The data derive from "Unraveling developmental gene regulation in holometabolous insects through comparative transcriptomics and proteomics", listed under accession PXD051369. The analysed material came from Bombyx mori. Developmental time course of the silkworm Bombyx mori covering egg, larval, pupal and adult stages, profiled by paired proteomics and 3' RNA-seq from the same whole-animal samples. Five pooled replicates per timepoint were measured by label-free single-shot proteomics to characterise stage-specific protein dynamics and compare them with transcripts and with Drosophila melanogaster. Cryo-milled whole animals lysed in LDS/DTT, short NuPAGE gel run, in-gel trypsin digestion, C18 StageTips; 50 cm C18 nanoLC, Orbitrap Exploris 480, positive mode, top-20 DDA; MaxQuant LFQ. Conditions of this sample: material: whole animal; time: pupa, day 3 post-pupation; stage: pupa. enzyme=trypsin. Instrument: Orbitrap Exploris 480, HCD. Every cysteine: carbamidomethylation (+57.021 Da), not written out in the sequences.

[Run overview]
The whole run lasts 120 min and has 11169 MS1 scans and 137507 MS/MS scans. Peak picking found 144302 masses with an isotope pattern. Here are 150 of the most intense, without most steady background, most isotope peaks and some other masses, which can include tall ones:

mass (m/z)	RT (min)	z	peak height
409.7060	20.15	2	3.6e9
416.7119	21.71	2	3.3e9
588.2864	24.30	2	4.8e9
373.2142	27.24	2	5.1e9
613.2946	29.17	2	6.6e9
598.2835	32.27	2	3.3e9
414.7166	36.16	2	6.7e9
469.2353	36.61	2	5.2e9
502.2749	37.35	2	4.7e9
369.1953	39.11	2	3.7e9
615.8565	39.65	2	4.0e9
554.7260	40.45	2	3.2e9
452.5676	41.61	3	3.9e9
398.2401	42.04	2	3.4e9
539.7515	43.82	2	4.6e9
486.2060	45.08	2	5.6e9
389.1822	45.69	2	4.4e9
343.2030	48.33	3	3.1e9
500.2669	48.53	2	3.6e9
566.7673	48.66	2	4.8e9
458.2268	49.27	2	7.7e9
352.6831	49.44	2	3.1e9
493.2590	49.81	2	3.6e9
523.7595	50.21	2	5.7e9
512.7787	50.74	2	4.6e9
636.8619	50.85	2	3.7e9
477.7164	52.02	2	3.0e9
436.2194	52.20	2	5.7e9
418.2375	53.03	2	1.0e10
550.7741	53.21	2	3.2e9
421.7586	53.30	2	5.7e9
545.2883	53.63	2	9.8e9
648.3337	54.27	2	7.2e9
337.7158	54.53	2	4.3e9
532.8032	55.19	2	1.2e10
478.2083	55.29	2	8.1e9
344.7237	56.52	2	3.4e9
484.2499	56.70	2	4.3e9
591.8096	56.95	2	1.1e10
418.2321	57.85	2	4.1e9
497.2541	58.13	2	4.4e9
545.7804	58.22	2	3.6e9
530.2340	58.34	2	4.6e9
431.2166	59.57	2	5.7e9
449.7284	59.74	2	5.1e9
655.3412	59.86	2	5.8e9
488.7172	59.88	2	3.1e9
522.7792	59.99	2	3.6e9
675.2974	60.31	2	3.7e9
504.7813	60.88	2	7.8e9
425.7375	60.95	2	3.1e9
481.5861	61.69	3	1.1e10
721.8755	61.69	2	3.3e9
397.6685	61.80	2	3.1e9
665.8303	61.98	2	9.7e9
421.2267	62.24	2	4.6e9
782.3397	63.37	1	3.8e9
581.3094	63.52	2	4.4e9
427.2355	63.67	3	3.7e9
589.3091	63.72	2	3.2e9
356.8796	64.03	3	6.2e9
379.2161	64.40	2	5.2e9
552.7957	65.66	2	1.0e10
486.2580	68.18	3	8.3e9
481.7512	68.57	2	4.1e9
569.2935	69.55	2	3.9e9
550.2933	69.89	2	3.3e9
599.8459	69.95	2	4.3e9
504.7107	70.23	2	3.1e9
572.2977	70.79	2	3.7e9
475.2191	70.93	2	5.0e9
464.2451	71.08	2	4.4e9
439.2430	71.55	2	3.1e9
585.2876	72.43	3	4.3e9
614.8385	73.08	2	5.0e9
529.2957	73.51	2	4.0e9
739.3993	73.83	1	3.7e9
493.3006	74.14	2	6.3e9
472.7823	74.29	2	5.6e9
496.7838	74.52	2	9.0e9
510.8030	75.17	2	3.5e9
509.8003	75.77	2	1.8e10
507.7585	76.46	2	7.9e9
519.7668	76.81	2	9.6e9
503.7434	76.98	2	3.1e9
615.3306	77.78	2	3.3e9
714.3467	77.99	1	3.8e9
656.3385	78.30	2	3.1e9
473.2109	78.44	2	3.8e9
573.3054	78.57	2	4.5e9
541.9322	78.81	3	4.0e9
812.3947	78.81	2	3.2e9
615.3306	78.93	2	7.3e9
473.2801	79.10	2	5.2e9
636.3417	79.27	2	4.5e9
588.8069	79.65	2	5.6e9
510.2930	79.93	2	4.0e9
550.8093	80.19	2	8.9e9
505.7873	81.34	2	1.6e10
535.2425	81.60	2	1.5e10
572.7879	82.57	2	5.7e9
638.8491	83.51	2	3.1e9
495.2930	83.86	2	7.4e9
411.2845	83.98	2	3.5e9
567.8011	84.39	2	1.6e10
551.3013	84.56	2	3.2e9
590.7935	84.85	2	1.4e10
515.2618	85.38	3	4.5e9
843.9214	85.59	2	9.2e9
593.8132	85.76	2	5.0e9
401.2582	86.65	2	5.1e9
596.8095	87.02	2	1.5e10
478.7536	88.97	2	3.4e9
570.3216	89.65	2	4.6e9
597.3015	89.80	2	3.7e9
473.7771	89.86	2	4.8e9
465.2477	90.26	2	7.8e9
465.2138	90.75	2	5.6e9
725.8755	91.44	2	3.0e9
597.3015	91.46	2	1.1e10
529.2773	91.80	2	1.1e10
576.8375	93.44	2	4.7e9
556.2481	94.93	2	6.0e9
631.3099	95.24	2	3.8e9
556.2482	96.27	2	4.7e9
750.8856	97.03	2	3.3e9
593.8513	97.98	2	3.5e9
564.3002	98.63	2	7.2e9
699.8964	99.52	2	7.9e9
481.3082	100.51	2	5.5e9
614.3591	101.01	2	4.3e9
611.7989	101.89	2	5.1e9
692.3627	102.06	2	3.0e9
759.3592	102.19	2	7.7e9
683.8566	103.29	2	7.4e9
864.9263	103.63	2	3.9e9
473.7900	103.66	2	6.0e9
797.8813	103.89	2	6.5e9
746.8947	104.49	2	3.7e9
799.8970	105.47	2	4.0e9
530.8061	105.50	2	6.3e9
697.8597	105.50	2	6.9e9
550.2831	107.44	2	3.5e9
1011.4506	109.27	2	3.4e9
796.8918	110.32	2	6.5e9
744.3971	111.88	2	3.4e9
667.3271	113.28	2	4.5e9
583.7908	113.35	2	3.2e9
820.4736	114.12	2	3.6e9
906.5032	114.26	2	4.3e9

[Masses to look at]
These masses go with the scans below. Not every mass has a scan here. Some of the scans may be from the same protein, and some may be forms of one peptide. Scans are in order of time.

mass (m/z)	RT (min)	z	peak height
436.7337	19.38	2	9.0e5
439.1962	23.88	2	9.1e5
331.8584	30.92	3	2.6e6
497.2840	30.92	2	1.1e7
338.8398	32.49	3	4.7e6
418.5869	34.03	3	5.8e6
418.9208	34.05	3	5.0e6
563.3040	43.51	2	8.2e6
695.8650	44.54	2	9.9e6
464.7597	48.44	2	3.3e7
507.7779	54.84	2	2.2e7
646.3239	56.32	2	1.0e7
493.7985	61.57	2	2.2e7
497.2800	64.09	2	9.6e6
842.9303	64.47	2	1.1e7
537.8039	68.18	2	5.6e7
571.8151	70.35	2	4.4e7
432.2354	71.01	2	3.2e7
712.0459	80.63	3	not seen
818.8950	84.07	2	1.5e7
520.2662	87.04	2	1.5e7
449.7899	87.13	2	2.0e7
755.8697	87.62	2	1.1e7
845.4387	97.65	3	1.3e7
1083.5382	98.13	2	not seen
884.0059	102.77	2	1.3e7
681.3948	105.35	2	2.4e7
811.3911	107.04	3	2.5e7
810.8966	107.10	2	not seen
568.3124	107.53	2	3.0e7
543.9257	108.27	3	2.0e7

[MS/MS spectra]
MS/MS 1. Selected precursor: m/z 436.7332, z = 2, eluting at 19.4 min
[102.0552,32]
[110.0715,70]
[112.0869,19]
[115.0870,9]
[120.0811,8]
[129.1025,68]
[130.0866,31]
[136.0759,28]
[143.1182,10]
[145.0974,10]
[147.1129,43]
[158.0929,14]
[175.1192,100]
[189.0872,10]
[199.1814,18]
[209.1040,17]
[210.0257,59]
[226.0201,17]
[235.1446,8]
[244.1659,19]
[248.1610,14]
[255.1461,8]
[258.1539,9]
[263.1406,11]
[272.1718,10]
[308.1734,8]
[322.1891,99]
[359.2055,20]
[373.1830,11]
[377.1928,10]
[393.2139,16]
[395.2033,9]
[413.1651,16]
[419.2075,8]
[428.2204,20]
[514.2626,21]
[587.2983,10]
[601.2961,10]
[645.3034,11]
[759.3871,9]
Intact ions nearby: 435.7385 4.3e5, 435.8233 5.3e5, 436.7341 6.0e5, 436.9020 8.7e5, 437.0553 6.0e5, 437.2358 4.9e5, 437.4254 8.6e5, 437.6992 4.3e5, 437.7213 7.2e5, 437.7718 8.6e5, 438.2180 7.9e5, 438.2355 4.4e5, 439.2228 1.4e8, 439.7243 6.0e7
Top candidate: RLEDSPR
Certainty: 0.95
Runners-up: none
Protein: EGF-like domain-containing protein (A0A8R2LZJ4)
Marked peaks: 175.1192 [y1+], 102.0552 [E immonium], 514.2626 [b4+], 428.2204 [precursor-NH3++], 359.2055 [y3+], 112.0869 [R-NH3 immonium], 158.0929 [y1-NH3+], 601.2961 [b5+], 272.1718 [y2+], 255.1461 [y2-NH3+]

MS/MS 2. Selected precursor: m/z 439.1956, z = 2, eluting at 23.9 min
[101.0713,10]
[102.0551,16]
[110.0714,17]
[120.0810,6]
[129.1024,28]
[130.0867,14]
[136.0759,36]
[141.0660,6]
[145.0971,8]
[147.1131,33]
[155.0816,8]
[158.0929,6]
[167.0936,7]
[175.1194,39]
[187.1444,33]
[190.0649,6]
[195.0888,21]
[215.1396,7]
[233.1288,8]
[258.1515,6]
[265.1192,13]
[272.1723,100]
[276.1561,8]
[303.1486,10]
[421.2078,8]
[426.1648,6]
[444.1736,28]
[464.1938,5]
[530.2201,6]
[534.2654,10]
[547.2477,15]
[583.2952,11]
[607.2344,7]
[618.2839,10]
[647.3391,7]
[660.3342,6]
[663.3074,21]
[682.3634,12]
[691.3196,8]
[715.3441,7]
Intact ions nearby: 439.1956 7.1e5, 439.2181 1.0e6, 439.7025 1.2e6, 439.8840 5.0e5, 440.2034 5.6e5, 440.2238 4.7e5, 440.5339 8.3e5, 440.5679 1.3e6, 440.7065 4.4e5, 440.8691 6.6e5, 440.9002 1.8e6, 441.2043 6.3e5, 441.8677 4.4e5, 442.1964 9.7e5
Top candidate: ADGGLECR
Certainty: 0.90
Runners-up: none
Protein: EGF-like domain-containing protein (A0A8R2LZJ4)
Marked peaks: 175.1194 [y1+], 102.0551 [E immonium], 691.3196 [y6+], 158.0929 [y1-NH3+], 464.1938 [y3+]

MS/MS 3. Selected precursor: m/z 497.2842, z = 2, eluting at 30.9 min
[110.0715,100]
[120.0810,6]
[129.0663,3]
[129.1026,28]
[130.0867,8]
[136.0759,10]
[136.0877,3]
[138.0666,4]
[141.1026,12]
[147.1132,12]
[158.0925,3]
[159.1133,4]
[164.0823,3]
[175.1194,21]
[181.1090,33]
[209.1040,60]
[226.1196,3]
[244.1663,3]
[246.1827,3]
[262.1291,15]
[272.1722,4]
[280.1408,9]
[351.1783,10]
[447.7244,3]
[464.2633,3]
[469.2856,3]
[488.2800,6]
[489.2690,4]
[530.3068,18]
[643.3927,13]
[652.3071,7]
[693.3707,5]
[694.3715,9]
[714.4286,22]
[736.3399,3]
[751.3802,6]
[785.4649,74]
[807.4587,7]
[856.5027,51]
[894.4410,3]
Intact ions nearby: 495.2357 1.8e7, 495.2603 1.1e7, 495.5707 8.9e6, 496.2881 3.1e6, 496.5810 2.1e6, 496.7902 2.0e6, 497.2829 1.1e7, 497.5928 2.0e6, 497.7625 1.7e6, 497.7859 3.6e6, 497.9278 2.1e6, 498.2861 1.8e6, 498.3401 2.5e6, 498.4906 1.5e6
Top candidate: HAAALGAGAVR
Certainty: 0.99
Runners-up: none
Protein: EGF-like domain-containing protein (A0A8R2LZJ4)
Marked peaks: 110.0715 [H immonium], 785.4649 [y9+], 209.1040 [b2+], 856.5027 [y10+], 181.1090 [a2+], 714.4286 [y8+], 175.1194 [y1+], 530.3068 [y6+], 262.1291 [b3-H2O+], 643.3927 [y7+], 351.1783 [b4+], 280.1408 [b3+], 488.2800 [precursor-H2O++], 464.2633 [b5+], 158.0925 [y1-NH3+], 129.0663 [int(GA)]

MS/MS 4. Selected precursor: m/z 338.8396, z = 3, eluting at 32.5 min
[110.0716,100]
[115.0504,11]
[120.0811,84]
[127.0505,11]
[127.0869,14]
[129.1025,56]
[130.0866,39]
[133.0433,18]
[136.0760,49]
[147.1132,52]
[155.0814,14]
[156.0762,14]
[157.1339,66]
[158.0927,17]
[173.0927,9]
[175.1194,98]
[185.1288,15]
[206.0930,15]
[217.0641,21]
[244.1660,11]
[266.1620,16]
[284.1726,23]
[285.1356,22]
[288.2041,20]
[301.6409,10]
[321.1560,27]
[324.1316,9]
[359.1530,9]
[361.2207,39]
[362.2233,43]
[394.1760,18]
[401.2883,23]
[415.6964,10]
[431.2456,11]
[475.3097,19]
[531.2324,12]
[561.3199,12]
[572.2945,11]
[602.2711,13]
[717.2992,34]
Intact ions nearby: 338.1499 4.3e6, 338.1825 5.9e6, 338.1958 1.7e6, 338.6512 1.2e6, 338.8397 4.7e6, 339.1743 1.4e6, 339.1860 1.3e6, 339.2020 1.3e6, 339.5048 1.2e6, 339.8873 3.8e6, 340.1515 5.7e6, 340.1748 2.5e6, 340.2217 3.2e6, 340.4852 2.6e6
Top candidate: LALDAHSCK
Certainty: 0.99
Runners-up: none
Protein: EGF-like domain-containing protein (A0A8R2LZJ4)
Marked peaks: 110.0716 [H immonium], 157.1339 [a2+], 129.1025 [y1-H2O+], 147.1132 [y1+], 130.0866 [y1-NH3+], 717.2992 [y6+], 394.1760 [y3+], 133.0433 [C(cam) immonium], 185.1288 [b2+], 602.2711 [y5+], 531.2324 [y4+], 301.6409 [y5++], 415.6964 [y7++], 359.1530 [y6++], 324.1316 [int(DAH)]

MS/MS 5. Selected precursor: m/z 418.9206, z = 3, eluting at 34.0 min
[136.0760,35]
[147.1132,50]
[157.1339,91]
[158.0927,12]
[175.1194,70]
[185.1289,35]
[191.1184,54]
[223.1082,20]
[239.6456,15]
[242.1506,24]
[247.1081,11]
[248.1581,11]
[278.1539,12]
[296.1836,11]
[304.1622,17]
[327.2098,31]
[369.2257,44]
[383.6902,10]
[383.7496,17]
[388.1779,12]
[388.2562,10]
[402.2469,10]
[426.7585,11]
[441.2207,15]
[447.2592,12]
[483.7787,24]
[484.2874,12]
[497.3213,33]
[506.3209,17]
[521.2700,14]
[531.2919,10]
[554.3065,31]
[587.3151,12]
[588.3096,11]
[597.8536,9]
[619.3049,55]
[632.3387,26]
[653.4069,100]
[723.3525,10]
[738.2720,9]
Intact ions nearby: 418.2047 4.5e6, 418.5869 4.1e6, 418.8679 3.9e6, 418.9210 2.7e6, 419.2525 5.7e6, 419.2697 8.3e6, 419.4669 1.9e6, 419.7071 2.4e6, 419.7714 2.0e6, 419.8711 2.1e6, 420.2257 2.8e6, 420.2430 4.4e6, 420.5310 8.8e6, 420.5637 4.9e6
Top candidate: RRPLVTENIR via the M+1 peak
Certainty: 0.99
Runners-up: none
Protein: EGF-like domain-containing protein (A0A8R2LZJ4)
Marked peaks: 175.1194 [y1+], 632.3387 [y5+], 483.7787 [b8++], 506.3209 [b4-NH3+], 158.0927 [y1-NH3+], 426.7585 [b7++], 296.1836 [b2-NH3+], 531.2919 [y4+], 402.2469 [y3+]

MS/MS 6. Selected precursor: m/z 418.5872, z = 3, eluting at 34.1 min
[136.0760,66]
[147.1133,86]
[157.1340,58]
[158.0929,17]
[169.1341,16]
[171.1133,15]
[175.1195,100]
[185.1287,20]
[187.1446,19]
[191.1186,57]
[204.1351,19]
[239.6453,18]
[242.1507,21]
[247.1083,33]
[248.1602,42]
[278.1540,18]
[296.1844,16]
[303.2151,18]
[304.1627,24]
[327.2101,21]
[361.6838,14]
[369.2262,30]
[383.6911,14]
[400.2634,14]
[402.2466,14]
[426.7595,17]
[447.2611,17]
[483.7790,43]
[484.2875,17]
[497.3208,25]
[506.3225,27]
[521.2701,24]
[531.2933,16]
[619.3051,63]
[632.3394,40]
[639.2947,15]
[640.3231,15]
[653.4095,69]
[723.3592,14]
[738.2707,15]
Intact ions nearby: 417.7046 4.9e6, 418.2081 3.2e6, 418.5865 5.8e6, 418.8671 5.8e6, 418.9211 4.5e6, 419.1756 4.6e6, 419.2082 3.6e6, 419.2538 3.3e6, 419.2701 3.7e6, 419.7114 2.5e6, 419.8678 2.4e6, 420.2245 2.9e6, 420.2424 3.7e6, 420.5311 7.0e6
Top candidate: RRPLVTENIR
Certainty: 0.99
Runners-up: none
Protein: EGF-like domain-containing protein (A0A8R2LZJ4)
Marked peaks: 175.1195 [y1+], 483.7790 [b8++], 632.3394 [y5+], 506.3225 [b4-NH3+], 158.0929 [y1-NH3+], 426.7595 [b7++], 296.1844 [b2-NH3+], 531.2933 [y4+], 402.2466 [y3+]
Another precursor seems to contribute: AIGVKPPR, charge 2, m/z 419.27; its peaks: 185.1287 [b2+], 242.1507 [b3+], 369.2262 [y3+], 497.3208 [y4+], 653.4095 [y6+]

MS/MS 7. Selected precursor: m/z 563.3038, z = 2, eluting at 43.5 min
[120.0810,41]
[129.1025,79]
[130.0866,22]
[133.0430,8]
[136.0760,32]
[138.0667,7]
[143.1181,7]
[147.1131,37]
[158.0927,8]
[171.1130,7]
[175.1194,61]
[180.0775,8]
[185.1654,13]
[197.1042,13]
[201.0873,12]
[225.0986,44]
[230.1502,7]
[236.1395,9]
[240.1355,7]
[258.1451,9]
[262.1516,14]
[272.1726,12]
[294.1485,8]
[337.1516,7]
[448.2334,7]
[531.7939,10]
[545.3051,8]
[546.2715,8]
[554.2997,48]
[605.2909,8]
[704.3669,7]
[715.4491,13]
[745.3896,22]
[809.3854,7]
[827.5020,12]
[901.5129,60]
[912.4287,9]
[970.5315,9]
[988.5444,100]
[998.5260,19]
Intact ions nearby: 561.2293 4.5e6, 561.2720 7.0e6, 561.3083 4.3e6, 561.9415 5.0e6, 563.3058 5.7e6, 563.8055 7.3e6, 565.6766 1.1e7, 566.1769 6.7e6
Top candidate: HSGENLTVLR
Certainty: 0.90
Runners-up: none
Protein: EGF-like domain-containing protein (A0A8R2LZJ4)
Marked peaks: 988.5444 [y9+], 175.1194 [y1+], 901.5129 [y8+], 554.2997 [precursor-H2O++], 225.0986 [b2+], 715.4491 [y6+], 197.1042 [a2+], 970.5315 [y9-H2O+], 158.0927 [y1-NH3+]

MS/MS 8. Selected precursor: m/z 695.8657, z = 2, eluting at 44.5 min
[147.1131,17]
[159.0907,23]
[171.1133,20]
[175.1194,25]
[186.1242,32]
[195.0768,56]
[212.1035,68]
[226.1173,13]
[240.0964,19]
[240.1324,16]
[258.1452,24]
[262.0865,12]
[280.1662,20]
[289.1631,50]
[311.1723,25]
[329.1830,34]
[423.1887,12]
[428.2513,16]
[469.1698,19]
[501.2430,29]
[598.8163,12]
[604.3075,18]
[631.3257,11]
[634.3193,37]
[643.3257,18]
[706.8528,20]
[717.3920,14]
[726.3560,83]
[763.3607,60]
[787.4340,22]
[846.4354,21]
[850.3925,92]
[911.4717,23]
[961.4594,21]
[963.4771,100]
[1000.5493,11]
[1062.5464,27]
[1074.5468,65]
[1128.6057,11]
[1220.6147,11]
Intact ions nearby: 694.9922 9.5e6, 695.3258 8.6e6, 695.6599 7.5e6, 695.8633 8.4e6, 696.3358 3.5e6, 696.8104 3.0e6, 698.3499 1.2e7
Top candidate: VASAVISPSSSETR
Certainty: 0.99
Runners-up: none
Protein: EGF-like domain-containing protein (A0A8R2LZJ4)
Marked peaks: 963.4771 [y9+], 850.3925 [y8+], 763.3607 [y7+], 329.1830 [b4+], 1062.5464 [y10+], 311.1723 [b4-H2O+], 175.1194 [y1+], 258.1452 [b3+], 171.1133 [b2+], 428.2513 [b5+], 240.1324 [b3-H2O+], 1220.6147 [y12+]

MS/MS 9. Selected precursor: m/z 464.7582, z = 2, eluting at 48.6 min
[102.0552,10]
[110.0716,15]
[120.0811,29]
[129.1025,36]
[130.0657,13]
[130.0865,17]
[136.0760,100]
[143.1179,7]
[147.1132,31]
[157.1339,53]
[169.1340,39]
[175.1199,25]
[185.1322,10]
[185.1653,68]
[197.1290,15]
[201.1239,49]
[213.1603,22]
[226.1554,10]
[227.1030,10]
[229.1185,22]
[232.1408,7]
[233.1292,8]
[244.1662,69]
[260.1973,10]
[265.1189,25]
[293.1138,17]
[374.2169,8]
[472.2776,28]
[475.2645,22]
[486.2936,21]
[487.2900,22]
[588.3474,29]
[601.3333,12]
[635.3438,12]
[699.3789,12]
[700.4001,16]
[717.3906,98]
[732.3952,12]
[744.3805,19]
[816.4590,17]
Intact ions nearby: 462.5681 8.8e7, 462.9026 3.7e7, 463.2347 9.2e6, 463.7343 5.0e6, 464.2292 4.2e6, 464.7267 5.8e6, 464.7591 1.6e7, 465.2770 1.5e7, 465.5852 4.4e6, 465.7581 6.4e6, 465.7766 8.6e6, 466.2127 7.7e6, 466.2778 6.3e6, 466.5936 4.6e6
Top candidate: DLVNPSGVK
Certainty: 0.99
Runners-up: none
Protein: EGF-like domain-containing protein (A0A8R2LZJ4)
Marked peaks: 201.1239 [a2+], 129.1025 [y1-H2O+], 147.1132 [y1+], 487.2900 [y5+], 229.1185 [b2+], 130.0865 [y1-NH3+], 700.4001 [y7+], 601.3333 [y6+]

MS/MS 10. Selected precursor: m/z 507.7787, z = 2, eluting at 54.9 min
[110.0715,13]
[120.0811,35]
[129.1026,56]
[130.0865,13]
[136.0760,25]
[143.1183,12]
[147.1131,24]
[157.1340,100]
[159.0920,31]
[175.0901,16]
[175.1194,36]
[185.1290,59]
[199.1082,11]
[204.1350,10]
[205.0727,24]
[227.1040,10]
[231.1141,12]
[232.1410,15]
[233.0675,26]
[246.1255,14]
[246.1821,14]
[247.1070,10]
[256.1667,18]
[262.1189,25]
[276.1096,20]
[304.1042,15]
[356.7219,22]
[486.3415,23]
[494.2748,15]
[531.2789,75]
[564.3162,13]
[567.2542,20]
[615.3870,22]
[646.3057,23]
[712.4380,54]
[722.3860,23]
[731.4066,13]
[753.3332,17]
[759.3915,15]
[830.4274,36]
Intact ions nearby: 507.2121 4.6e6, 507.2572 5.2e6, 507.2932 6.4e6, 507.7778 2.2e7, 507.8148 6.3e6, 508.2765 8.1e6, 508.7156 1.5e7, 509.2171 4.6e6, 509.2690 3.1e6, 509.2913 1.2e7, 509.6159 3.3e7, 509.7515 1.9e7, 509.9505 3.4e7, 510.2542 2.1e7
Top candidate: ALALDPTEGK
Certainty: 0.99
Runners-up: none
Protein: EGF-like domain-containing protein (A0A8R2LZJ4)
Marked peaks: 157.1340 [a2+], 531.2789 [y5+], 185.1290 [b2+], 129.1026 [y1-H2O+], 830.4274 [y8+], 147.1131 [y1+], 646.3057 [y6+], 256.1667 [b3+], 759.3915 [y7+], 130.0865 [y1-NH3+], 204.1350 [y2+]

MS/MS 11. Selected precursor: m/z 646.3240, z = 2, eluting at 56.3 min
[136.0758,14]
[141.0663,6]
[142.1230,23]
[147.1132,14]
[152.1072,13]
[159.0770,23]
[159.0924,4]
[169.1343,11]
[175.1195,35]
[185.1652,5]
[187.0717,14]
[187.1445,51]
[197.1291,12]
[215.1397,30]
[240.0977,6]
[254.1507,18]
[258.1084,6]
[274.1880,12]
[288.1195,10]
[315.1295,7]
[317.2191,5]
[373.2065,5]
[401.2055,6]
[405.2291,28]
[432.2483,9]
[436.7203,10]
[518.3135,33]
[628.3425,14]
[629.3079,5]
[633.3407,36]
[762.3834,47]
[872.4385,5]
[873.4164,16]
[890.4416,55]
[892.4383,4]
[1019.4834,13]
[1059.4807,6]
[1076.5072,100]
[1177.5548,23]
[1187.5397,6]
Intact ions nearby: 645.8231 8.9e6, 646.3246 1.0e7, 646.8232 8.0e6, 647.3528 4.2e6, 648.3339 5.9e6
Top candidate: LTGEQEDIMVR via the M+1 peak
Certainty: 0.99
Runners-up: none
Protein: EGF-like domain-containing protein (A0A8R2LZJ4)
Marked peaks: 1076.5072 [y9+], 890.4416 [y7+], 187.1445 [a2+], 762.3834 [y6+], 633.3407 [y5+], 175.1195 [y1+], 518.3135 [y4+], 215.1397 [b2+], 405.2291 [y3+], 159.0770 [int(TG)], 1177.5548 [y10+], 254.1507 [b3-H2O+], 873.4164 [y7-NH3+], 187.0717 [int(GE)], 1019.4834 [y8+], 274.1880 [y2+], 197.1291 [b2-H2O+], 288.1195 [int(TGE)], 436.7203 [y7-H2O++], 315.1295 [int(GEQ)], 401.2055 [b4+], 240.0977 [int(EQ-H2O)], 1059.4807 [y9-NH3+], 258.1084 [int(EQ)], 141.0663 [int(TG-H2O)], 872.4385 [y7-H2O+], 373.2065 [a4+]

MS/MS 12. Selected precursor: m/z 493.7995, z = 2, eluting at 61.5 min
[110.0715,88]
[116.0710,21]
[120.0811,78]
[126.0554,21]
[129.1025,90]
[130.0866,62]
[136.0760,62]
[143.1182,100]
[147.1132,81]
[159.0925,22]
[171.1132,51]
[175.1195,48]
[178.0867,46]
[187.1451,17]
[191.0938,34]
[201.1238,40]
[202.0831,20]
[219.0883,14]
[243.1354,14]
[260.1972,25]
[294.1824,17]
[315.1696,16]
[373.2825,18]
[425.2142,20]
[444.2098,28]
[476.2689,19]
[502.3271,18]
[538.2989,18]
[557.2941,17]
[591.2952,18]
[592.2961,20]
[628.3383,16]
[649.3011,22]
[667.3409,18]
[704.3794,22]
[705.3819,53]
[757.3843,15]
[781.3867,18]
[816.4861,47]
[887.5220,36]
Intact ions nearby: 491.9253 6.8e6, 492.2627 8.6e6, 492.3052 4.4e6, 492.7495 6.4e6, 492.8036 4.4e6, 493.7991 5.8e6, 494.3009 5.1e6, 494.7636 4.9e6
Top candidate: VASNIELIK
Certainty: 0.99
Runners-up: none
Protein: EGF-like domain-containing protein (A0A8R2LZJ4)
Marked peaks: 143.1182 [a2+], 129.1025 [y1-H2O+], 147.1132 [y1+], 130.0866 [y1-NH3+], 171.1132 [b2+], 816.4861 [y7+], 887.5220 [y8+], 444.2098 [int(SNIE)], 260.1972 [y2+], 373.2825 [y3+], 502.3271 [y4+], 315.1696 [int(SNI)]

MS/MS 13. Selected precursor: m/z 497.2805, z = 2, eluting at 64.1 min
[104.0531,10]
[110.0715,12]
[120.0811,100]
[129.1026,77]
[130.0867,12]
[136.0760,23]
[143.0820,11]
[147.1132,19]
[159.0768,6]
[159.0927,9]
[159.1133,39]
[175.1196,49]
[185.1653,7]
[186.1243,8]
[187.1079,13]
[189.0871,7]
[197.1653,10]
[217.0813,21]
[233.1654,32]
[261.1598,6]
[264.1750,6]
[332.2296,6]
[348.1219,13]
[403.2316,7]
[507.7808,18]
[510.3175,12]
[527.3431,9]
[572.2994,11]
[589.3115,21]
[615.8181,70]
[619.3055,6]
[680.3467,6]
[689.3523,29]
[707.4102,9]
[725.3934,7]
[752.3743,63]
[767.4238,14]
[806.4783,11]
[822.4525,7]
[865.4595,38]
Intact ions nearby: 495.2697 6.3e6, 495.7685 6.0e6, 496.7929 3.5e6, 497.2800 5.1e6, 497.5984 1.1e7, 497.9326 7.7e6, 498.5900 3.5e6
Top candidate: KLYWLDR
Certainty: 0.99
Runners-up: none
Protein: EGF-like domain-containing protein (A0A8R2LZJ4)
Marked peaks: 752.3743 [y5+], 175.1196 [y1+], 865.4595 [y6+], 136.0760 [Y immonium], 589.3115 [y4+], 159.0927 [W immonium], 403.2316 [y3+]

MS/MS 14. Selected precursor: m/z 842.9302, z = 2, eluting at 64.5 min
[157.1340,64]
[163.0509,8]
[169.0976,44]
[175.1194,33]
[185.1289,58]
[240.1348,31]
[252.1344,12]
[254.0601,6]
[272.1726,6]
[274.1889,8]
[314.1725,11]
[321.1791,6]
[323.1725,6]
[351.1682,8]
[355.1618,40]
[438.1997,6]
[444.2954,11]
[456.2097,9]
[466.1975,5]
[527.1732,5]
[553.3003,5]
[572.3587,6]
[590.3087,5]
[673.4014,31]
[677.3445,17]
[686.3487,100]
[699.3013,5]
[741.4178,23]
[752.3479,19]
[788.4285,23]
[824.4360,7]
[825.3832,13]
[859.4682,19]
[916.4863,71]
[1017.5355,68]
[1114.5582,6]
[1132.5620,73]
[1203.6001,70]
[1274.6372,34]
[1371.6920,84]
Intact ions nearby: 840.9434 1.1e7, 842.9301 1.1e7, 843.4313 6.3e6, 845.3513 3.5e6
Top candidate: ALEPAADTGADTQGLVR
Certainty: 0.99
Runners-up: none
Protein: EGF-like domain-containing protein (A0A8R2LZJ4)
Marked peaks: 686.3487 [y14++], 1371.6920 [y14+], 1132.5620 [y11+], 916.4863 [y9+], 1203.6001 [y12+], 1017.5355 [y10+], 157.1340 [a2+], 185.1289 [b2+], 169.0976 [int(PA)], 355.1618 [int(PAAD)], 1274.6372 [y13+], 175.1194 [y1+], 673.4014 [y6+], 240.1348 [int(PAA)], 788.4285 [y7+], 859.4682 [y8+], 677.3445 [y14-H2O++], 444.2954 [y4+], 314.1725 [b3+], 456.2097 [int(PAADT)], 274.1889 [y2+], 1114.5582 [y11-H2O+], 572.3587 [y5+], 553.3003 [b6+]

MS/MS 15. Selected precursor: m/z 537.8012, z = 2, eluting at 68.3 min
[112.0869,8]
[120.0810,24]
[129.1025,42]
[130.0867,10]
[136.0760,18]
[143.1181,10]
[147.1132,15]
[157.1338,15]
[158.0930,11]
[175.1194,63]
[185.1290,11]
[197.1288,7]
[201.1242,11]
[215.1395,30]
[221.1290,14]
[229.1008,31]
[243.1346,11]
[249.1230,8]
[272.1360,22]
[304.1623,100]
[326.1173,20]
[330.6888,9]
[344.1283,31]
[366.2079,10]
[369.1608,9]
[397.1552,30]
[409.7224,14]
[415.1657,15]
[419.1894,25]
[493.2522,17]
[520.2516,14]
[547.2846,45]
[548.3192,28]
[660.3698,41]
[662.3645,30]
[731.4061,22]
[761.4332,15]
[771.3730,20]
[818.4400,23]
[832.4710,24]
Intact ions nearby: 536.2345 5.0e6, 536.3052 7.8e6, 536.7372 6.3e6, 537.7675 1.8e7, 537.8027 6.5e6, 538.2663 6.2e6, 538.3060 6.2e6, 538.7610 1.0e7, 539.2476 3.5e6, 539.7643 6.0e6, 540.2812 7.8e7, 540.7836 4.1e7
Top candidate: ELAVNPIYR
Certainty: 0.99
Runners-up: none
Protein: EGF-like domain-containing protein (A0A8R2LZJ4)
Marked peaks: 175.1194 [y1+], 662.3645 [y5+], 215.1395 [a2+], 548.3192 [y4+], 832.4710 [y7+], 136.0760 [Y immonium], 761.4332 [y6+], 158.0930 [y1-NH3+], 243.1346 [b2+], 112.0869 [R-NH3 immonium]

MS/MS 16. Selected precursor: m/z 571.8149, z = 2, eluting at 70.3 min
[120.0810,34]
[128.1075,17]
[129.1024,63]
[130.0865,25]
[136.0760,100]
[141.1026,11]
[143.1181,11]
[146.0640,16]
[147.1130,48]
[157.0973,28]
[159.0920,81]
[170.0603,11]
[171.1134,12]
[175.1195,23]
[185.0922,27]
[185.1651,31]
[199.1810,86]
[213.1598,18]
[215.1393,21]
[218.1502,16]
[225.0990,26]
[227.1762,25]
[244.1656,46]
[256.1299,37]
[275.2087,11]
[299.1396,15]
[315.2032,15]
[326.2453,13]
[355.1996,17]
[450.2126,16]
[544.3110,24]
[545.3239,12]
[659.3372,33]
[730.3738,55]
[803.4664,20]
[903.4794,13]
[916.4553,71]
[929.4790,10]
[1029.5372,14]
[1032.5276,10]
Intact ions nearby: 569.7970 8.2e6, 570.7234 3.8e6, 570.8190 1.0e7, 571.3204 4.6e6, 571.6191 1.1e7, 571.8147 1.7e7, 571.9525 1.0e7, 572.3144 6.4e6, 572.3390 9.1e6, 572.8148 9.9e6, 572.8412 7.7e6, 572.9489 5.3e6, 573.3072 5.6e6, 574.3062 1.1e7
Top candidate: ILWADAGTAPK
Certainty: 0.99
Runners-up: none
Protein: EGF-like domain-containing protein (A0A8R2LZJ4)
Marked peaks: 199.1810 [a2+], 159.0920 [W immonium], 916.4553 [y9+], 129.1024 [y1-H2O+], 730.3738 [y8+], 147.1130 [y1+], 244.1656 [y2+], 659.3372 [y7+], 130.0865 [y1-NH3+], 227.1762 [b2+], 544.3110 [y6+], 450.2126 [y9-NH3++], 315.2032 [y3+], 1029.5372 [y10+]

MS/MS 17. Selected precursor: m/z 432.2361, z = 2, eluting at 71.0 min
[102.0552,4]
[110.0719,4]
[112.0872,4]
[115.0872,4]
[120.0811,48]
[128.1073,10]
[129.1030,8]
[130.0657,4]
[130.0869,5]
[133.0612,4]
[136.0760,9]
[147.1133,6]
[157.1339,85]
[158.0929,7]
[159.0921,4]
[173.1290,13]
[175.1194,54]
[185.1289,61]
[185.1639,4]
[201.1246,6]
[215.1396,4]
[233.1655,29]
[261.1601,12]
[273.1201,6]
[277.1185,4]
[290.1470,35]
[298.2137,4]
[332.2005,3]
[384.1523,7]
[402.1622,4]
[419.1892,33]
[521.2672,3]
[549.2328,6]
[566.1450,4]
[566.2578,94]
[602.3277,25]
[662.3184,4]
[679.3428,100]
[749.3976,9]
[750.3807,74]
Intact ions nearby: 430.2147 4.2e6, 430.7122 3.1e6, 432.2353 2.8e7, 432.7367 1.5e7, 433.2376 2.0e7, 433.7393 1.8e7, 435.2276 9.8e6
Top candidate: LALFEDR
Certainty: 0.95
Runners-up: none
Protein: EGF-like domain-containing protein (A0A8R2LZJ4)
Marked peaks: 679.3428 [y5+], 566.2578 [y4+], 157.1339 [a2+], 750.3807 [y6+], 185.1289 [b2+], 175.1194 [y1+], 120.0811 [F immonium], 290.1470 [y2+], 419.1892 [y3+], 233.1655 [int(LF-CO)], 261.1601 [int(LF)], 158.0929 [y1-NH3+], 273.1201 [y2-NH3+], 549.2328 [y4-NH3+], 277.1185 [int(FE)], 402.1622 [y3-NH3+], 112.0872 [R-NH3 immonium], 102.0552 [E immonium], 662.3184 [y5-NH3+], 298.2137 [b3+], 332.2005 [int(ALF)]

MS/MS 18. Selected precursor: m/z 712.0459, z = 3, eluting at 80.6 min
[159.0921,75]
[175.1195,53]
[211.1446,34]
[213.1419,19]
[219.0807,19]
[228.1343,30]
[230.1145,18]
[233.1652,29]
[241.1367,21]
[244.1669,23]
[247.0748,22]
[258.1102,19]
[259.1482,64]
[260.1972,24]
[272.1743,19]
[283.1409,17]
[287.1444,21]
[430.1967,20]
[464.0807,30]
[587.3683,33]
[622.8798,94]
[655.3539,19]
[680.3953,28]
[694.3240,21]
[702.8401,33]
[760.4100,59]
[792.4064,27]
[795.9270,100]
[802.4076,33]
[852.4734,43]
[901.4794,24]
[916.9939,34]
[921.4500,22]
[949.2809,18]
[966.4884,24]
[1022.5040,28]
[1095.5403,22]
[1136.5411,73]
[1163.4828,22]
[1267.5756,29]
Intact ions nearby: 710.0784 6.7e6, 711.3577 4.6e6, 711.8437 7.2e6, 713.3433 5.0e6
Top candidate: ATQELACDAPIEVPRPLPR via the M+1 peak
Certainty: 0.99
Runners-up: none
Protein: EGF-like domain-containing protein (A0A8R2LZJ4)
Marked peaks: 795.9270 [y14++], 622.8798 [y11++], 760.4100 [y13++], 175.1195 [y1+], 852.4734 [y15++], 916.9939 [y16++], 587.3683 [y10++], 680.3953 [y12++], 430.1967 [b4+], 272.1743 [y2+], 283.1409 [b3-H2O+]

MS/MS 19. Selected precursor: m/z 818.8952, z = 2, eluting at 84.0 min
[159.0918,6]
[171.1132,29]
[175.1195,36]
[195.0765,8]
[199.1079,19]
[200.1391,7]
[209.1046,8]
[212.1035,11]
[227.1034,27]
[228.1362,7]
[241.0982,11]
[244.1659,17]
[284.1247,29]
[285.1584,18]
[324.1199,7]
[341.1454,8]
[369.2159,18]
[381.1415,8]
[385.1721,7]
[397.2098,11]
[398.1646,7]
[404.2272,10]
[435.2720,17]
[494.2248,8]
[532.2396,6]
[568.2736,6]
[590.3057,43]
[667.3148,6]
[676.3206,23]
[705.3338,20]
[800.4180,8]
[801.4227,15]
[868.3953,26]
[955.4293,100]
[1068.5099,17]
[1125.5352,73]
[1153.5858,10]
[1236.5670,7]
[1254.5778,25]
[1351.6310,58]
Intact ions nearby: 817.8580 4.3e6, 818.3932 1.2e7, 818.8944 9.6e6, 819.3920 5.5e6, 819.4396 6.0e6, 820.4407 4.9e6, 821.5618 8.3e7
Top candidate: GINPEGISYDWTQR via the M+1 peak
Certainty: 0.99
Runners-up: none
Protein: EGF-like domain-containing protein (A0A8R2LZJ4)
Marked peaks: 955.4293 [y7+], 1125.5352 [y9+], 1351.6310 [y11+], 590.3057 [y4+], 175.1195 [y1+], 171.1132 [b2+], 284.1247 [int(PEG)], 227.1034 [int(PE)], 868.3953 [y6+], 1254.5778 [y10+], 676.3206 [y11++], 705.3338 [y5+], 199.1079 [int(PE-CO)], 285.1584 [b3+], 1068.5099 [y8+], 212.1035 [int(NP)], 397.2098 [int(PEGI)], 404.2272 [y3+], 494.2248 [b5-NH3+], 341.1454 [int(NPE)], 200.1391 [int(IN-CO)], 228.1362 [int(IN)], 1236.5670 [y10-H2O+], 667.3148 [y11-H2O++], 568.2736 [b6+], 159.0918 [W immonium]

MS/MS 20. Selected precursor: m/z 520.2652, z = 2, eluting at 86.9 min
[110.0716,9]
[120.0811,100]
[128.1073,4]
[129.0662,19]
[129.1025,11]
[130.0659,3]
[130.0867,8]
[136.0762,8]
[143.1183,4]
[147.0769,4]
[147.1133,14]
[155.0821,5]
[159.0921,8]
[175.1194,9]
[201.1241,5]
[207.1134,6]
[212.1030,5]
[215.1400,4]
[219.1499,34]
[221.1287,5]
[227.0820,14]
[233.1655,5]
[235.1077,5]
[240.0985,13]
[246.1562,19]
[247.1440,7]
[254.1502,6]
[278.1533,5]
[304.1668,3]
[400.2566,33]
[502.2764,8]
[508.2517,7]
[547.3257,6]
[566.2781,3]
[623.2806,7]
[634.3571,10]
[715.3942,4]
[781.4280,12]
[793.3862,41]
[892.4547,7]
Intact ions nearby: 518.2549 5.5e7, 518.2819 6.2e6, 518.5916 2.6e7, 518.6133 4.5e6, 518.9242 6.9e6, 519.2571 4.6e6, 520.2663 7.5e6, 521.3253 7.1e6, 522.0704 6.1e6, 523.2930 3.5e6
Top candidate: FVGLDFDAR
Certainty: 0.99
Runners-up: none
Protein: EGF-like domain-containing protein (A0A8R2LZJ4)
Marked peaks: 120.0811 [F immonium], 793.3862 [y7+], 219.1499 [a2+], 246.1562 [y2+], 175.1194 [y1+], 508.2517 [y4+], 892.4547 [y8+], 623.2806 [y5+], 247.1440 [b2+], 304.1668 [b3+]

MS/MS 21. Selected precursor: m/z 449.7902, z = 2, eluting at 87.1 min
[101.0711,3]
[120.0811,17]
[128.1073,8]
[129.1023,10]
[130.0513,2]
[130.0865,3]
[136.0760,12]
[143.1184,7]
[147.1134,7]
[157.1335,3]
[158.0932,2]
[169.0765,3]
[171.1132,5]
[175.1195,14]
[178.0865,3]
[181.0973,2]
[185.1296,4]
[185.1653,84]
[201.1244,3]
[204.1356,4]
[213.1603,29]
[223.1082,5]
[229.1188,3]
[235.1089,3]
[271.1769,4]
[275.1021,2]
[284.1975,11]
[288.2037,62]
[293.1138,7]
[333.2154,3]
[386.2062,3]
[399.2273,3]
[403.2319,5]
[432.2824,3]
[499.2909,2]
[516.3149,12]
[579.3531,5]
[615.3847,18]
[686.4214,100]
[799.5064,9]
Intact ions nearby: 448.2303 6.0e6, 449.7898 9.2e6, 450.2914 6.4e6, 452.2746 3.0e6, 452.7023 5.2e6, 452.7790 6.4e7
Top candidate: VIAVLDLR
Certainty: 0.99
Runners-up: none
Protein: EGF-like domain-containing protein (A0A8R2LZJ4)
Marked peaks: 686.4214 [y6+], 185.1653 [a2+], 288.2037 [y2+], 213.1603 [b2+], 615.3847 [y5+], 175.1195 [y1+], 516.3149 [y4+], 284.1975 [b3+], 799.5064 [y7+], 143.1184 [int(AV-CO)], 171.1132 [int(AV)], 403.2319 [y3+], 271.1769 [y2-NH3+], 185.1296 [int(IA)], 157.1335 [int(IA-CO)], 201.1244 [int(LD-CO)], 386.2062 [y3-NH3+], 399.2273 [int(AVLD)], 229.1188 [int(LD)], 158.0932 [y1-NH3+], 499.2909 [y4-NH3+]

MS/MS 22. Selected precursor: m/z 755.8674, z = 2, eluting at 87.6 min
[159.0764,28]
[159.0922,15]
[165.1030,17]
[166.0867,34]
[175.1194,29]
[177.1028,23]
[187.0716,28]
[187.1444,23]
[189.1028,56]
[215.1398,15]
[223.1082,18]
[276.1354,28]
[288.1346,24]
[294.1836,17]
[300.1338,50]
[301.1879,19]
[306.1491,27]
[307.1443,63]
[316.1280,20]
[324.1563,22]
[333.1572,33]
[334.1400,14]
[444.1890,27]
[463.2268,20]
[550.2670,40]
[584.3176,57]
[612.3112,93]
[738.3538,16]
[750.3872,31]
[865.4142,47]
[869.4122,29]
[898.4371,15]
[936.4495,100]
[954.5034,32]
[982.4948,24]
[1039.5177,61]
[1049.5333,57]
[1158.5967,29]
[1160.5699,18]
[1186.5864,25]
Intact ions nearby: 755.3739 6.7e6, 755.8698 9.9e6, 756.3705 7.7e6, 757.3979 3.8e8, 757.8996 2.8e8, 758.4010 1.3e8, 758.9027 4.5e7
Top candidate: EGFQLADSLSGVCK
Certainty: 0.99
Runners-up: none
Protein: EGF-like domain-containing protein (A0A8R2LZJ4)
Marked peaks: 936.4495 [y9+], 307.1443 [y2+], 1049.5333 [y10+], 865.4142 [y8+], 550.2670 [y5+], 333.1572 [int(GFQ)], 750.3872 [y7+], 276.1354 [int(FQ)], 187.0716 [b2+], 159.0764 [a2+], 306.1491 [a3+], 444.1890 [b4-H2O+], 1186.5864 [b12-H2O+], 316.1280 [b3-H2O+], 1160.5699 [y11-NH3+], 334.1400 [b3+]

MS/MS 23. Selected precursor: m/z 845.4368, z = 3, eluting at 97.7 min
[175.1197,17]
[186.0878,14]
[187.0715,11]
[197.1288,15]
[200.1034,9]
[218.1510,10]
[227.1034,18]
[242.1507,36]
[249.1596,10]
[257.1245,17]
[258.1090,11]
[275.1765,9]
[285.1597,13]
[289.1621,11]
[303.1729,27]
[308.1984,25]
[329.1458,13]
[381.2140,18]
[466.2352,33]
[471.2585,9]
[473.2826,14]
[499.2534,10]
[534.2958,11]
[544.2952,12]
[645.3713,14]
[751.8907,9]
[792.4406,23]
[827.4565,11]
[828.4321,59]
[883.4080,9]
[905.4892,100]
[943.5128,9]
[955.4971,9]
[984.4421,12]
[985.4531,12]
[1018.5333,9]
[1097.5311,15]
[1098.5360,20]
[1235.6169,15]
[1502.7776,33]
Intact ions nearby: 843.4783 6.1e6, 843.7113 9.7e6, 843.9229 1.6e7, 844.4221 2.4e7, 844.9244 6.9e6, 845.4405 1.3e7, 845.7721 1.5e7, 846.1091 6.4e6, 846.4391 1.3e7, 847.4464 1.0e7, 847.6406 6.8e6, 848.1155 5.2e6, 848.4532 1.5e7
Top candidate: AVAAGEPEPPLPGIYEVPDELKDK
Certainty: 0.90
Runners-up: none
Protein: EGF-like domain-containing protein (A0A8R2LZJ4)
Marked peaks: 905.4892 [y16++], 242.1507 [b3+], 1502.7776 [y13+], 308.1984 [int(PPL)], 1235.6169 [y10+], 329.1458 [int(AAGE)], 258.1090 [int(AGE)], 534.2958 [int(PEPPL)], 499.2534 [b6+], 471.2585 [a6+], 943.5128 [y8+], 1018.5333 [y18++], 751.8907 [y13++], 200.1034 [int(AAG)]

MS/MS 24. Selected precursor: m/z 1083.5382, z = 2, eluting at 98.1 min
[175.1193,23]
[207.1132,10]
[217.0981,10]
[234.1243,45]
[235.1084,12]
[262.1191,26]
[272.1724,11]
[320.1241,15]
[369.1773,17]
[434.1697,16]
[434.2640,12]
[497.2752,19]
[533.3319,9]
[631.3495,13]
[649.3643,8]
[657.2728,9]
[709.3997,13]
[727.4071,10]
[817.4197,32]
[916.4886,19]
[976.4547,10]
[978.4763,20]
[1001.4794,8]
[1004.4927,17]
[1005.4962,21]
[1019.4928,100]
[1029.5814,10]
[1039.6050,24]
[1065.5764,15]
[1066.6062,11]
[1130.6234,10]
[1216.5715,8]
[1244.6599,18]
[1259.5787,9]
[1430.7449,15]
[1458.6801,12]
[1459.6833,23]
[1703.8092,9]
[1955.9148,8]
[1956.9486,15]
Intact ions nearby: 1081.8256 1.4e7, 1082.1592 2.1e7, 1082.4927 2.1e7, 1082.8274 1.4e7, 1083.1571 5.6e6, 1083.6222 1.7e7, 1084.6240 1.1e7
Top candidate: AYLDGSQWNTLVSSGISNPR via the M+1 peak
Certainty: 0.90
Runners-up: none
Protein: EGF-like domain-containing protein (A0A8R2LZJ4)
Marked peaks: 817.4197 [y8+], 175.1193 [y1+], 916.4886 [y9+], 1244.6599 [y12+], 1430.7449 [y13+], 235.1084 [b2+], 272.1724 [y2+], 1029.5814 [y10+], 217.0981 [b2-H2O+], 207.1132 [a2+], 1130.6234 [y11+]

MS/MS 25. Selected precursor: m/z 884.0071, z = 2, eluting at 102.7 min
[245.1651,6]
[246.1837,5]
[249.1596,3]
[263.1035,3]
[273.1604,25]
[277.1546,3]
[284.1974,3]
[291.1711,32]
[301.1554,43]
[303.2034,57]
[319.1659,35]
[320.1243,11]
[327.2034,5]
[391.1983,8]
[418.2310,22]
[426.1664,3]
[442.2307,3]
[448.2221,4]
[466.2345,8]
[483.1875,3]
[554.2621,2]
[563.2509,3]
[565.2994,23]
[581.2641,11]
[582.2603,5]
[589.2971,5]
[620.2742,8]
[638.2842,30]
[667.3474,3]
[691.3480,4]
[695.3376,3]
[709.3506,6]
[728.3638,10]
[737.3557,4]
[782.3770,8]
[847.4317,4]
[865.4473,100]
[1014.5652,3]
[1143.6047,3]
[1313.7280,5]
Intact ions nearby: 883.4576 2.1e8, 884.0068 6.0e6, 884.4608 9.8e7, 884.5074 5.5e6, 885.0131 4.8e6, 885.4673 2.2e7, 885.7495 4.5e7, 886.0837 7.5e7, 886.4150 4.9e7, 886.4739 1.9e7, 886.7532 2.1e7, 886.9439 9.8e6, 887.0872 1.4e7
Top candidate: VLVAAGLESPTALALDAR
Certainty: 0.60
Runners-up: another sequence or form (prob. 0.40)
Protein: EGF-like domain-containing protein (A0A8R2LZJ4), if the peptide is right
Marked peaks: 1313.7280 [y13+], 1143.6047 [y11+], 1014.5652 [y10+]

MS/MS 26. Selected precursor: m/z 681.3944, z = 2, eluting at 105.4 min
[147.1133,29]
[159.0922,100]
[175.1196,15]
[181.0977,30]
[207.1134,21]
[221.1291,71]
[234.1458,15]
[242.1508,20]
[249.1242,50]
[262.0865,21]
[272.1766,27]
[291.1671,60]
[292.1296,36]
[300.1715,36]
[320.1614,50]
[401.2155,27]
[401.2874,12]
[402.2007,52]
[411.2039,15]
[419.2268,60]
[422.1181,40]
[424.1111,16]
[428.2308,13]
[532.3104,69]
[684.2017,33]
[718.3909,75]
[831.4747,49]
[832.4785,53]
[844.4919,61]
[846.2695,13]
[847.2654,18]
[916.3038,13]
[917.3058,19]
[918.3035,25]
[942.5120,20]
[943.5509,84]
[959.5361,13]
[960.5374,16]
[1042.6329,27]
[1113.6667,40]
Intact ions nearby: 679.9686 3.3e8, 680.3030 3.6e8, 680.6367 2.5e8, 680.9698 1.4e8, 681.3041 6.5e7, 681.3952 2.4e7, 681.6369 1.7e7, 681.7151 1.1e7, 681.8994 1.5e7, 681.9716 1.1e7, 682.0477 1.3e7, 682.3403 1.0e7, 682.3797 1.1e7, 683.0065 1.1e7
Top candidate: TFAVVSQLDLIR
Certainty: 0.99
Runners-up: none
Protein: EGF-like domain-containing protein (A0A8R2LZJ4)
Marked peaks: 221.1291 [a2+], 844.4919 [y7+], 419.2268 [b4+], 320.1614 [b3+], 249.1242 [b2+], 1113.6667 [y10+], 401.2155 [b4-H2O+], 1042.6329 [y9+], 175.1196 [y1+], 401.2874 [y3+]
Another precursor seems to contribute: M(+15.99)NCMEYAYQLWLQGSK, charge 3, m/z 679.97; its peaks: 147.1133 [y1+], 234.1458 [y2+], 262.0865 [b2+], 291.1671 [y3+], 422.1181 [b3+], 532.3104 [y5+], 718.3909 [y6+], 831.4747 [y7+], 916.3038 [b7+], 959.5361 [y8+]

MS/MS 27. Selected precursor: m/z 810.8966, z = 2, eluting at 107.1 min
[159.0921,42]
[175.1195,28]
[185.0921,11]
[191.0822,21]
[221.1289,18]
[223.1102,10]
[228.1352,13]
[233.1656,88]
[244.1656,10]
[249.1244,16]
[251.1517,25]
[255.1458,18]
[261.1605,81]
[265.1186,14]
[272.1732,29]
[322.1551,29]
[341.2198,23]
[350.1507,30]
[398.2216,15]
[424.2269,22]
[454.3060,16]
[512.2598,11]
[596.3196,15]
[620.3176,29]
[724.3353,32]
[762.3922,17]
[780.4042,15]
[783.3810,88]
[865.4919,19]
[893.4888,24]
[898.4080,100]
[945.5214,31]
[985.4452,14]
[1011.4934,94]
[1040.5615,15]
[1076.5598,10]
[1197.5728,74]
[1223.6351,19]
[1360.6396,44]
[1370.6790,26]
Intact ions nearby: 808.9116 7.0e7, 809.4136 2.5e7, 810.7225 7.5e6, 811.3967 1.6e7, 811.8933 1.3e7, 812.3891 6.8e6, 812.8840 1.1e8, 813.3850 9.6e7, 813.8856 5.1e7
Top candidate: FLYWIDYGQYPR
Certainty: 0.99
Runners-up: none
Protein: EGF-like domain-containing protein (A0A8R2LZJ4)
Marked peaks: 898.4080 [y7+], 1011.4934 [y8+], 783.3810 [y6+], 233.1656 [a2+], 261.1605 [b2+], 1197.5728 [y9+], 1360.6396 [y10+], 159.0921 [W immonium], 350.1507 [int(YW)], 620.3176 [y5+], 272.1732 [y2+], 322.1551 [int(YW-CO)], 175.1195 [y1+], 424.2269 [b3+], 255.1458 [y2-NH3+]
Another precursor seems to contribute: GRDVPAPSIFFEEGGFPDYAMK, charge 3, m/z 810.72; its peaks: 596.3196 [b6+], 724.3353 [y6+], 780.4042 [b8+], 893.4888 [b9+], 985.4452 [y9+], 1040.5615 [b10+]

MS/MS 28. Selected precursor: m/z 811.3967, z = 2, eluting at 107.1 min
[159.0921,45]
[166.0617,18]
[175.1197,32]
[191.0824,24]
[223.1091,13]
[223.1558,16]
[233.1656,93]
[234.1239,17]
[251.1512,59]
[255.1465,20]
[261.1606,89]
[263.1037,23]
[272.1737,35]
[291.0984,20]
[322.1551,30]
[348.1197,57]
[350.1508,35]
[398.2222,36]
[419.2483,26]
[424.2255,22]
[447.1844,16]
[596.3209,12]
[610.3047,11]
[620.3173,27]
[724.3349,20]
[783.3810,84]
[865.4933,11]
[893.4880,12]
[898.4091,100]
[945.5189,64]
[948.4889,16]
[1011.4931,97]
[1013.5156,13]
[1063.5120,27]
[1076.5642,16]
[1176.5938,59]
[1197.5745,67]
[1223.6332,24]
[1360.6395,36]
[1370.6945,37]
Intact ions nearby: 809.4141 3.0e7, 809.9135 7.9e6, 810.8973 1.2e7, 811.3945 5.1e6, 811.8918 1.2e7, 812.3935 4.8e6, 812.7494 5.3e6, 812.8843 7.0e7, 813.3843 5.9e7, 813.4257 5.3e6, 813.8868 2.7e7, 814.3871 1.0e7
Top candidate: FLYWIDYGQYPR via the M+1 peak
Certainty: 0.99
Runners-up: none
Protein: EGF-like domain-containing protein (A0A8R2LZJ4)
Marked peaks: 898.4091 [y7+], 1011.4931 [y8+], 233.1656 [a2+], 261.1606 [b2+], 783.3810 [y6+], 1197.5745 [y9+], 159.0921 [W immonium], 1360.6395 [y10+], 350.1508 [int(YW)], 272.1737 [y2+], 175.1197 [y1+], 322.1551 [int(YW-CO)], 620.3173 [y5+], 424.2255 [b3+], 255.1465 [y2-NH3+], 610.3047 [b4+]

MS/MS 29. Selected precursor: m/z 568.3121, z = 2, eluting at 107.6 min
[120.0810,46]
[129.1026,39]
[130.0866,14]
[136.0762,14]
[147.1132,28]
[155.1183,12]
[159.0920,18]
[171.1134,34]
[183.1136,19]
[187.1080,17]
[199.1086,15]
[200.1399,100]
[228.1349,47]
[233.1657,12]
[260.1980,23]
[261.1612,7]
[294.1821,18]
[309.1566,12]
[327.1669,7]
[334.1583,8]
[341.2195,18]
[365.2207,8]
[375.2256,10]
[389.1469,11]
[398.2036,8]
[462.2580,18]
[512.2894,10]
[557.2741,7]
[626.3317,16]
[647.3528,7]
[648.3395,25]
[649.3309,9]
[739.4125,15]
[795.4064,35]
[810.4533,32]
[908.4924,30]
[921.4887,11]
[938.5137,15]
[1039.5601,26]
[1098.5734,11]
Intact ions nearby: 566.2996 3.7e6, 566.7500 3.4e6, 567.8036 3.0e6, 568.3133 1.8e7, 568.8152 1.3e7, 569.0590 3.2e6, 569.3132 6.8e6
Top candidate: NLLFWSDLK
Certainty: 0.99
Runners-up: none
Protein: EGF-like domain-containing protein (A0A8R2LZJ4)
Marked peaks: 200.1399 [a2+], 228.1349 [b2+], 120.0810 [F immonium], 129.1026 [y1-H2O+], 795.4064 [y6+], 908.4924 [y7+], 147.1132 [y1+], 648.3395 [y5+], 260.1980 [y2+], 341.2195 [b3+], 159.0920 [W immonium], 462.2580 [y4+], 130.0866 [y1-NH3+], 233.1657 [int(LF-CO)], 389.1469 [int(WSD)], 375.2256 [y3+], 334.1583 [int(FW)], 398.2036 [y6++], 261.1612 [int(LF)]

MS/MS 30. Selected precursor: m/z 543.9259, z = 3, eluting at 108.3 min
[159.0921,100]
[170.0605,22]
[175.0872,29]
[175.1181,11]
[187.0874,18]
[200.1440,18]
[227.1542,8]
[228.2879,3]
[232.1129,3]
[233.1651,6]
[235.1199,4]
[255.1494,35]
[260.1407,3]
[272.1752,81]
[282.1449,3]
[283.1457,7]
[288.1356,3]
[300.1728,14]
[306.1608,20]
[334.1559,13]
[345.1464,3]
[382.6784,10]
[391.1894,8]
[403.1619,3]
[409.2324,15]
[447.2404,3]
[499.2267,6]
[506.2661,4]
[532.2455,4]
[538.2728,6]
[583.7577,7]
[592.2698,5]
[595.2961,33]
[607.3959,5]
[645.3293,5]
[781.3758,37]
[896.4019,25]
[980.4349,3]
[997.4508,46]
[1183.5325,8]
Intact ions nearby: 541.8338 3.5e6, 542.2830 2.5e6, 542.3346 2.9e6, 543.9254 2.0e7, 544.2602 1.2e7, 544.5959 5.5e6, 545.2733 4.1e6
Top candidate: WLFWTDWGEHPR
Certainty: 0.99
Runners-up: none
Protein: EGF-like domain-containing protein (A0A8R2LZJ4)
Marked peaks: 159.0921 [W immonium], 272.1752 [y2+], 997.4508 [y8+], 781.3758 [y6+], 255.1494 [y2-NH3+], 595.2961 [y5+], 896.4019 [y7+], 306.1608 [int(FW-CO)], 409.2324 [y3+], 300.1728 [b2+], 334.1559 [int(FW)], 175.1181 [y1+], 382.6784 [y6-NH3++], 1183.5325 [y9+], 391.1894 [y6++], 583.7577 [y9-NH3++], 499.2267 [y8++], 538.2728 [y4+], 592.2698 [y9++], 235.1199 [int(HP)], 288.1356 [int(WT)], 447.2404 [b3+], 980.4349 [y8-NH3+], 403.1619 [int(WTD)], 260.1407 [int(WT-CO)]

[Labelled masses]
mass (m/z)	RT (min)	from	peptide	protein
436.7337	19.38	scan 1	RLEDSPR	EGF-like domain-containing protein (A0A8R2LZJ4)
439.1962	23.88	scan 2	ADGGLECR	EGF-like domain-containing protein (A0A8R2LZJ4)
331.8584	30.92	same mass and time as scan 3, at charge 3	HAAALGAGAVR	EGF-like domain-containing protein (A0A8R2LZJ4)
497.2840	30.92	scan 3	HAAALGAGAVR	EGF-like domain-containing protein (A0A8R2LZJ4)
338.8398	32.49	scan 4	LALDAHSCK	EGF-like domain-containing protein (A0A8R2LZJ4)
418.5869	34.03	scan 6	RRPLVTENIR	EGF-like domain-containing protein (A0A8R2LZJ4)
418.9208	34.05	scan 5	RRPLVTENIR via the M+1 peak	EGF-like domain-containing protein (A0A8R2LZJ4)
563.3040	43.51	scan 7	HSGENLTVLR	EGF-like domain-containing protein (A0A8R2LZJ4)
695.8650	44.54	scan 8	VASAVISPSSSETR	EGF-like domain-containing protein (A0A8R2LZJ4)
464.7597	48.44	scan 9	DLVNPSGVK	EGF-like domain-containing protein (A0A8R2LZJ4)
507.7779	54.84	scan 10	ALALDPTEGK	EGF-like domain-containing protein (A0A8R2LZJ4)
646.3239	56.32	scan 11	LTGEQEDIMVR via the M+1 peak	EGF-like domain-containing protein (A0A8R2LZJ4)
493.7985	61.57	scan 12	VASNIELIK	EGF-like domain-containing protein (A0A8R2LZJ4)
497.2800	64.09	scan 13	KLYWLDR	EGF-like domain-containing protein (A0A8R2LZJ4)
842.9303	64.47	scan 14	ALEPAADTGADTQGLVR	EGF-like domain-containing protein (A0A8R2LZJ4)
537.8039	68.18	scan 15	ELAVNPIYR	EGF-like domain-containing protein (A0A8R2LZJ4)
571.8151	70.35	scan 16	ILWADAGTAPK	EGF-like domain-containing protein (A0A8R2LZJ4)
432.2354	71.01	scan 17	LALFEDR	EGF-like domain-containing protein (A0A8R2LZJ4)
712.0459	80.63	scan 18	ATQELACDAPIEVPRPLPR via the M+1 peak	EGF-like domain-containing protein (A0A8R2LZJ4)
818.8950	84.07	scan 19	GINPEGISYDWTQR via the M+1 peak	EGF-like domain-containing protein (A0A8R2LZJ4)
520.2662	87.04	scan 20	FVGLDFDAR	EGF-like domain-containing protein (A0A8R2LZJ4)
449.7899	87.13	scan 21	VIAVLDLR	EGF-like domain-containing protein (A0A8R2LZJ4)
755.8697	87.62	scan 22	EGFQLADSLSGVCK	EGF-like domain-containing protein (A0A8R2LZJ4)
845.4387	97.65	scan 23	AVAAGEPEPPLPGIYEVPDELKDK	EGF-like domain-containing protein (A0A8R2LZJ4)
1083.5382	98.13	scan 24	AYLDGSQWNTLVSSGISNPR via the M+1 peak	EGF-like domain-containing protein (A0A8R2LZJ4)
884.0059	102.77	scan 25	VLVAAGLESPTALALDAR (uncertain)	EGF-like domain-containing protein (A0A8R2LZJ4), if the peptide is right
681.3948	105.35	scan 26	TFAVVSQLDLIR	EGF-like domain-containing protein (A0A8R2LZJ4)
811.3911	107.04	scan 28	FLYWIDYGQYPR via the M+1 peak	EGF-like domain-containing protein (A0A8R2LZJ4)
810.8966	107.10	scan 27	FLYWIDYGQYPR	EGF-like domain-containing protein (A0A8R2LZJ4)
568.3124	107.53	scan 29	NLLFWSDLK	EGF-like domain-containing protein (A0A8R2LZJ4)
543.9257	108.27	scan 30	WLFWTDWGEHPR	EGF-like domain-containing protein (A0A8R2LZJ4)

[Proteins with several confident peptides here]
- Scans 1, 2, 3, 4, 5, 6, 7, 8, 9, 10, 11, 12, 13, 14, 15, 16, 17, 18, 19, 20, 21, 22, 23, 24, 26, 27, 28, 29 and 30: 27 peptides of EGF-like domain-containing protein (A0A8R2LZJ4). These scans cover residues 431-439, 601-607, 741-749, 940-950, 1432-1440, 1575-1586, 1858-1866, 1892-1901, 1983-1990, 2079-2090, 2206-2226, 2230-2249, 2473-2486, 2643-2649, 3306-3312, 3453-3462, 4072-4085, 4233-4243, 4254-4263, 4347-4355, 4400-4418, 4432-4439 and 4555-4620 of its 4625 residues. Scan 25 may belong here too.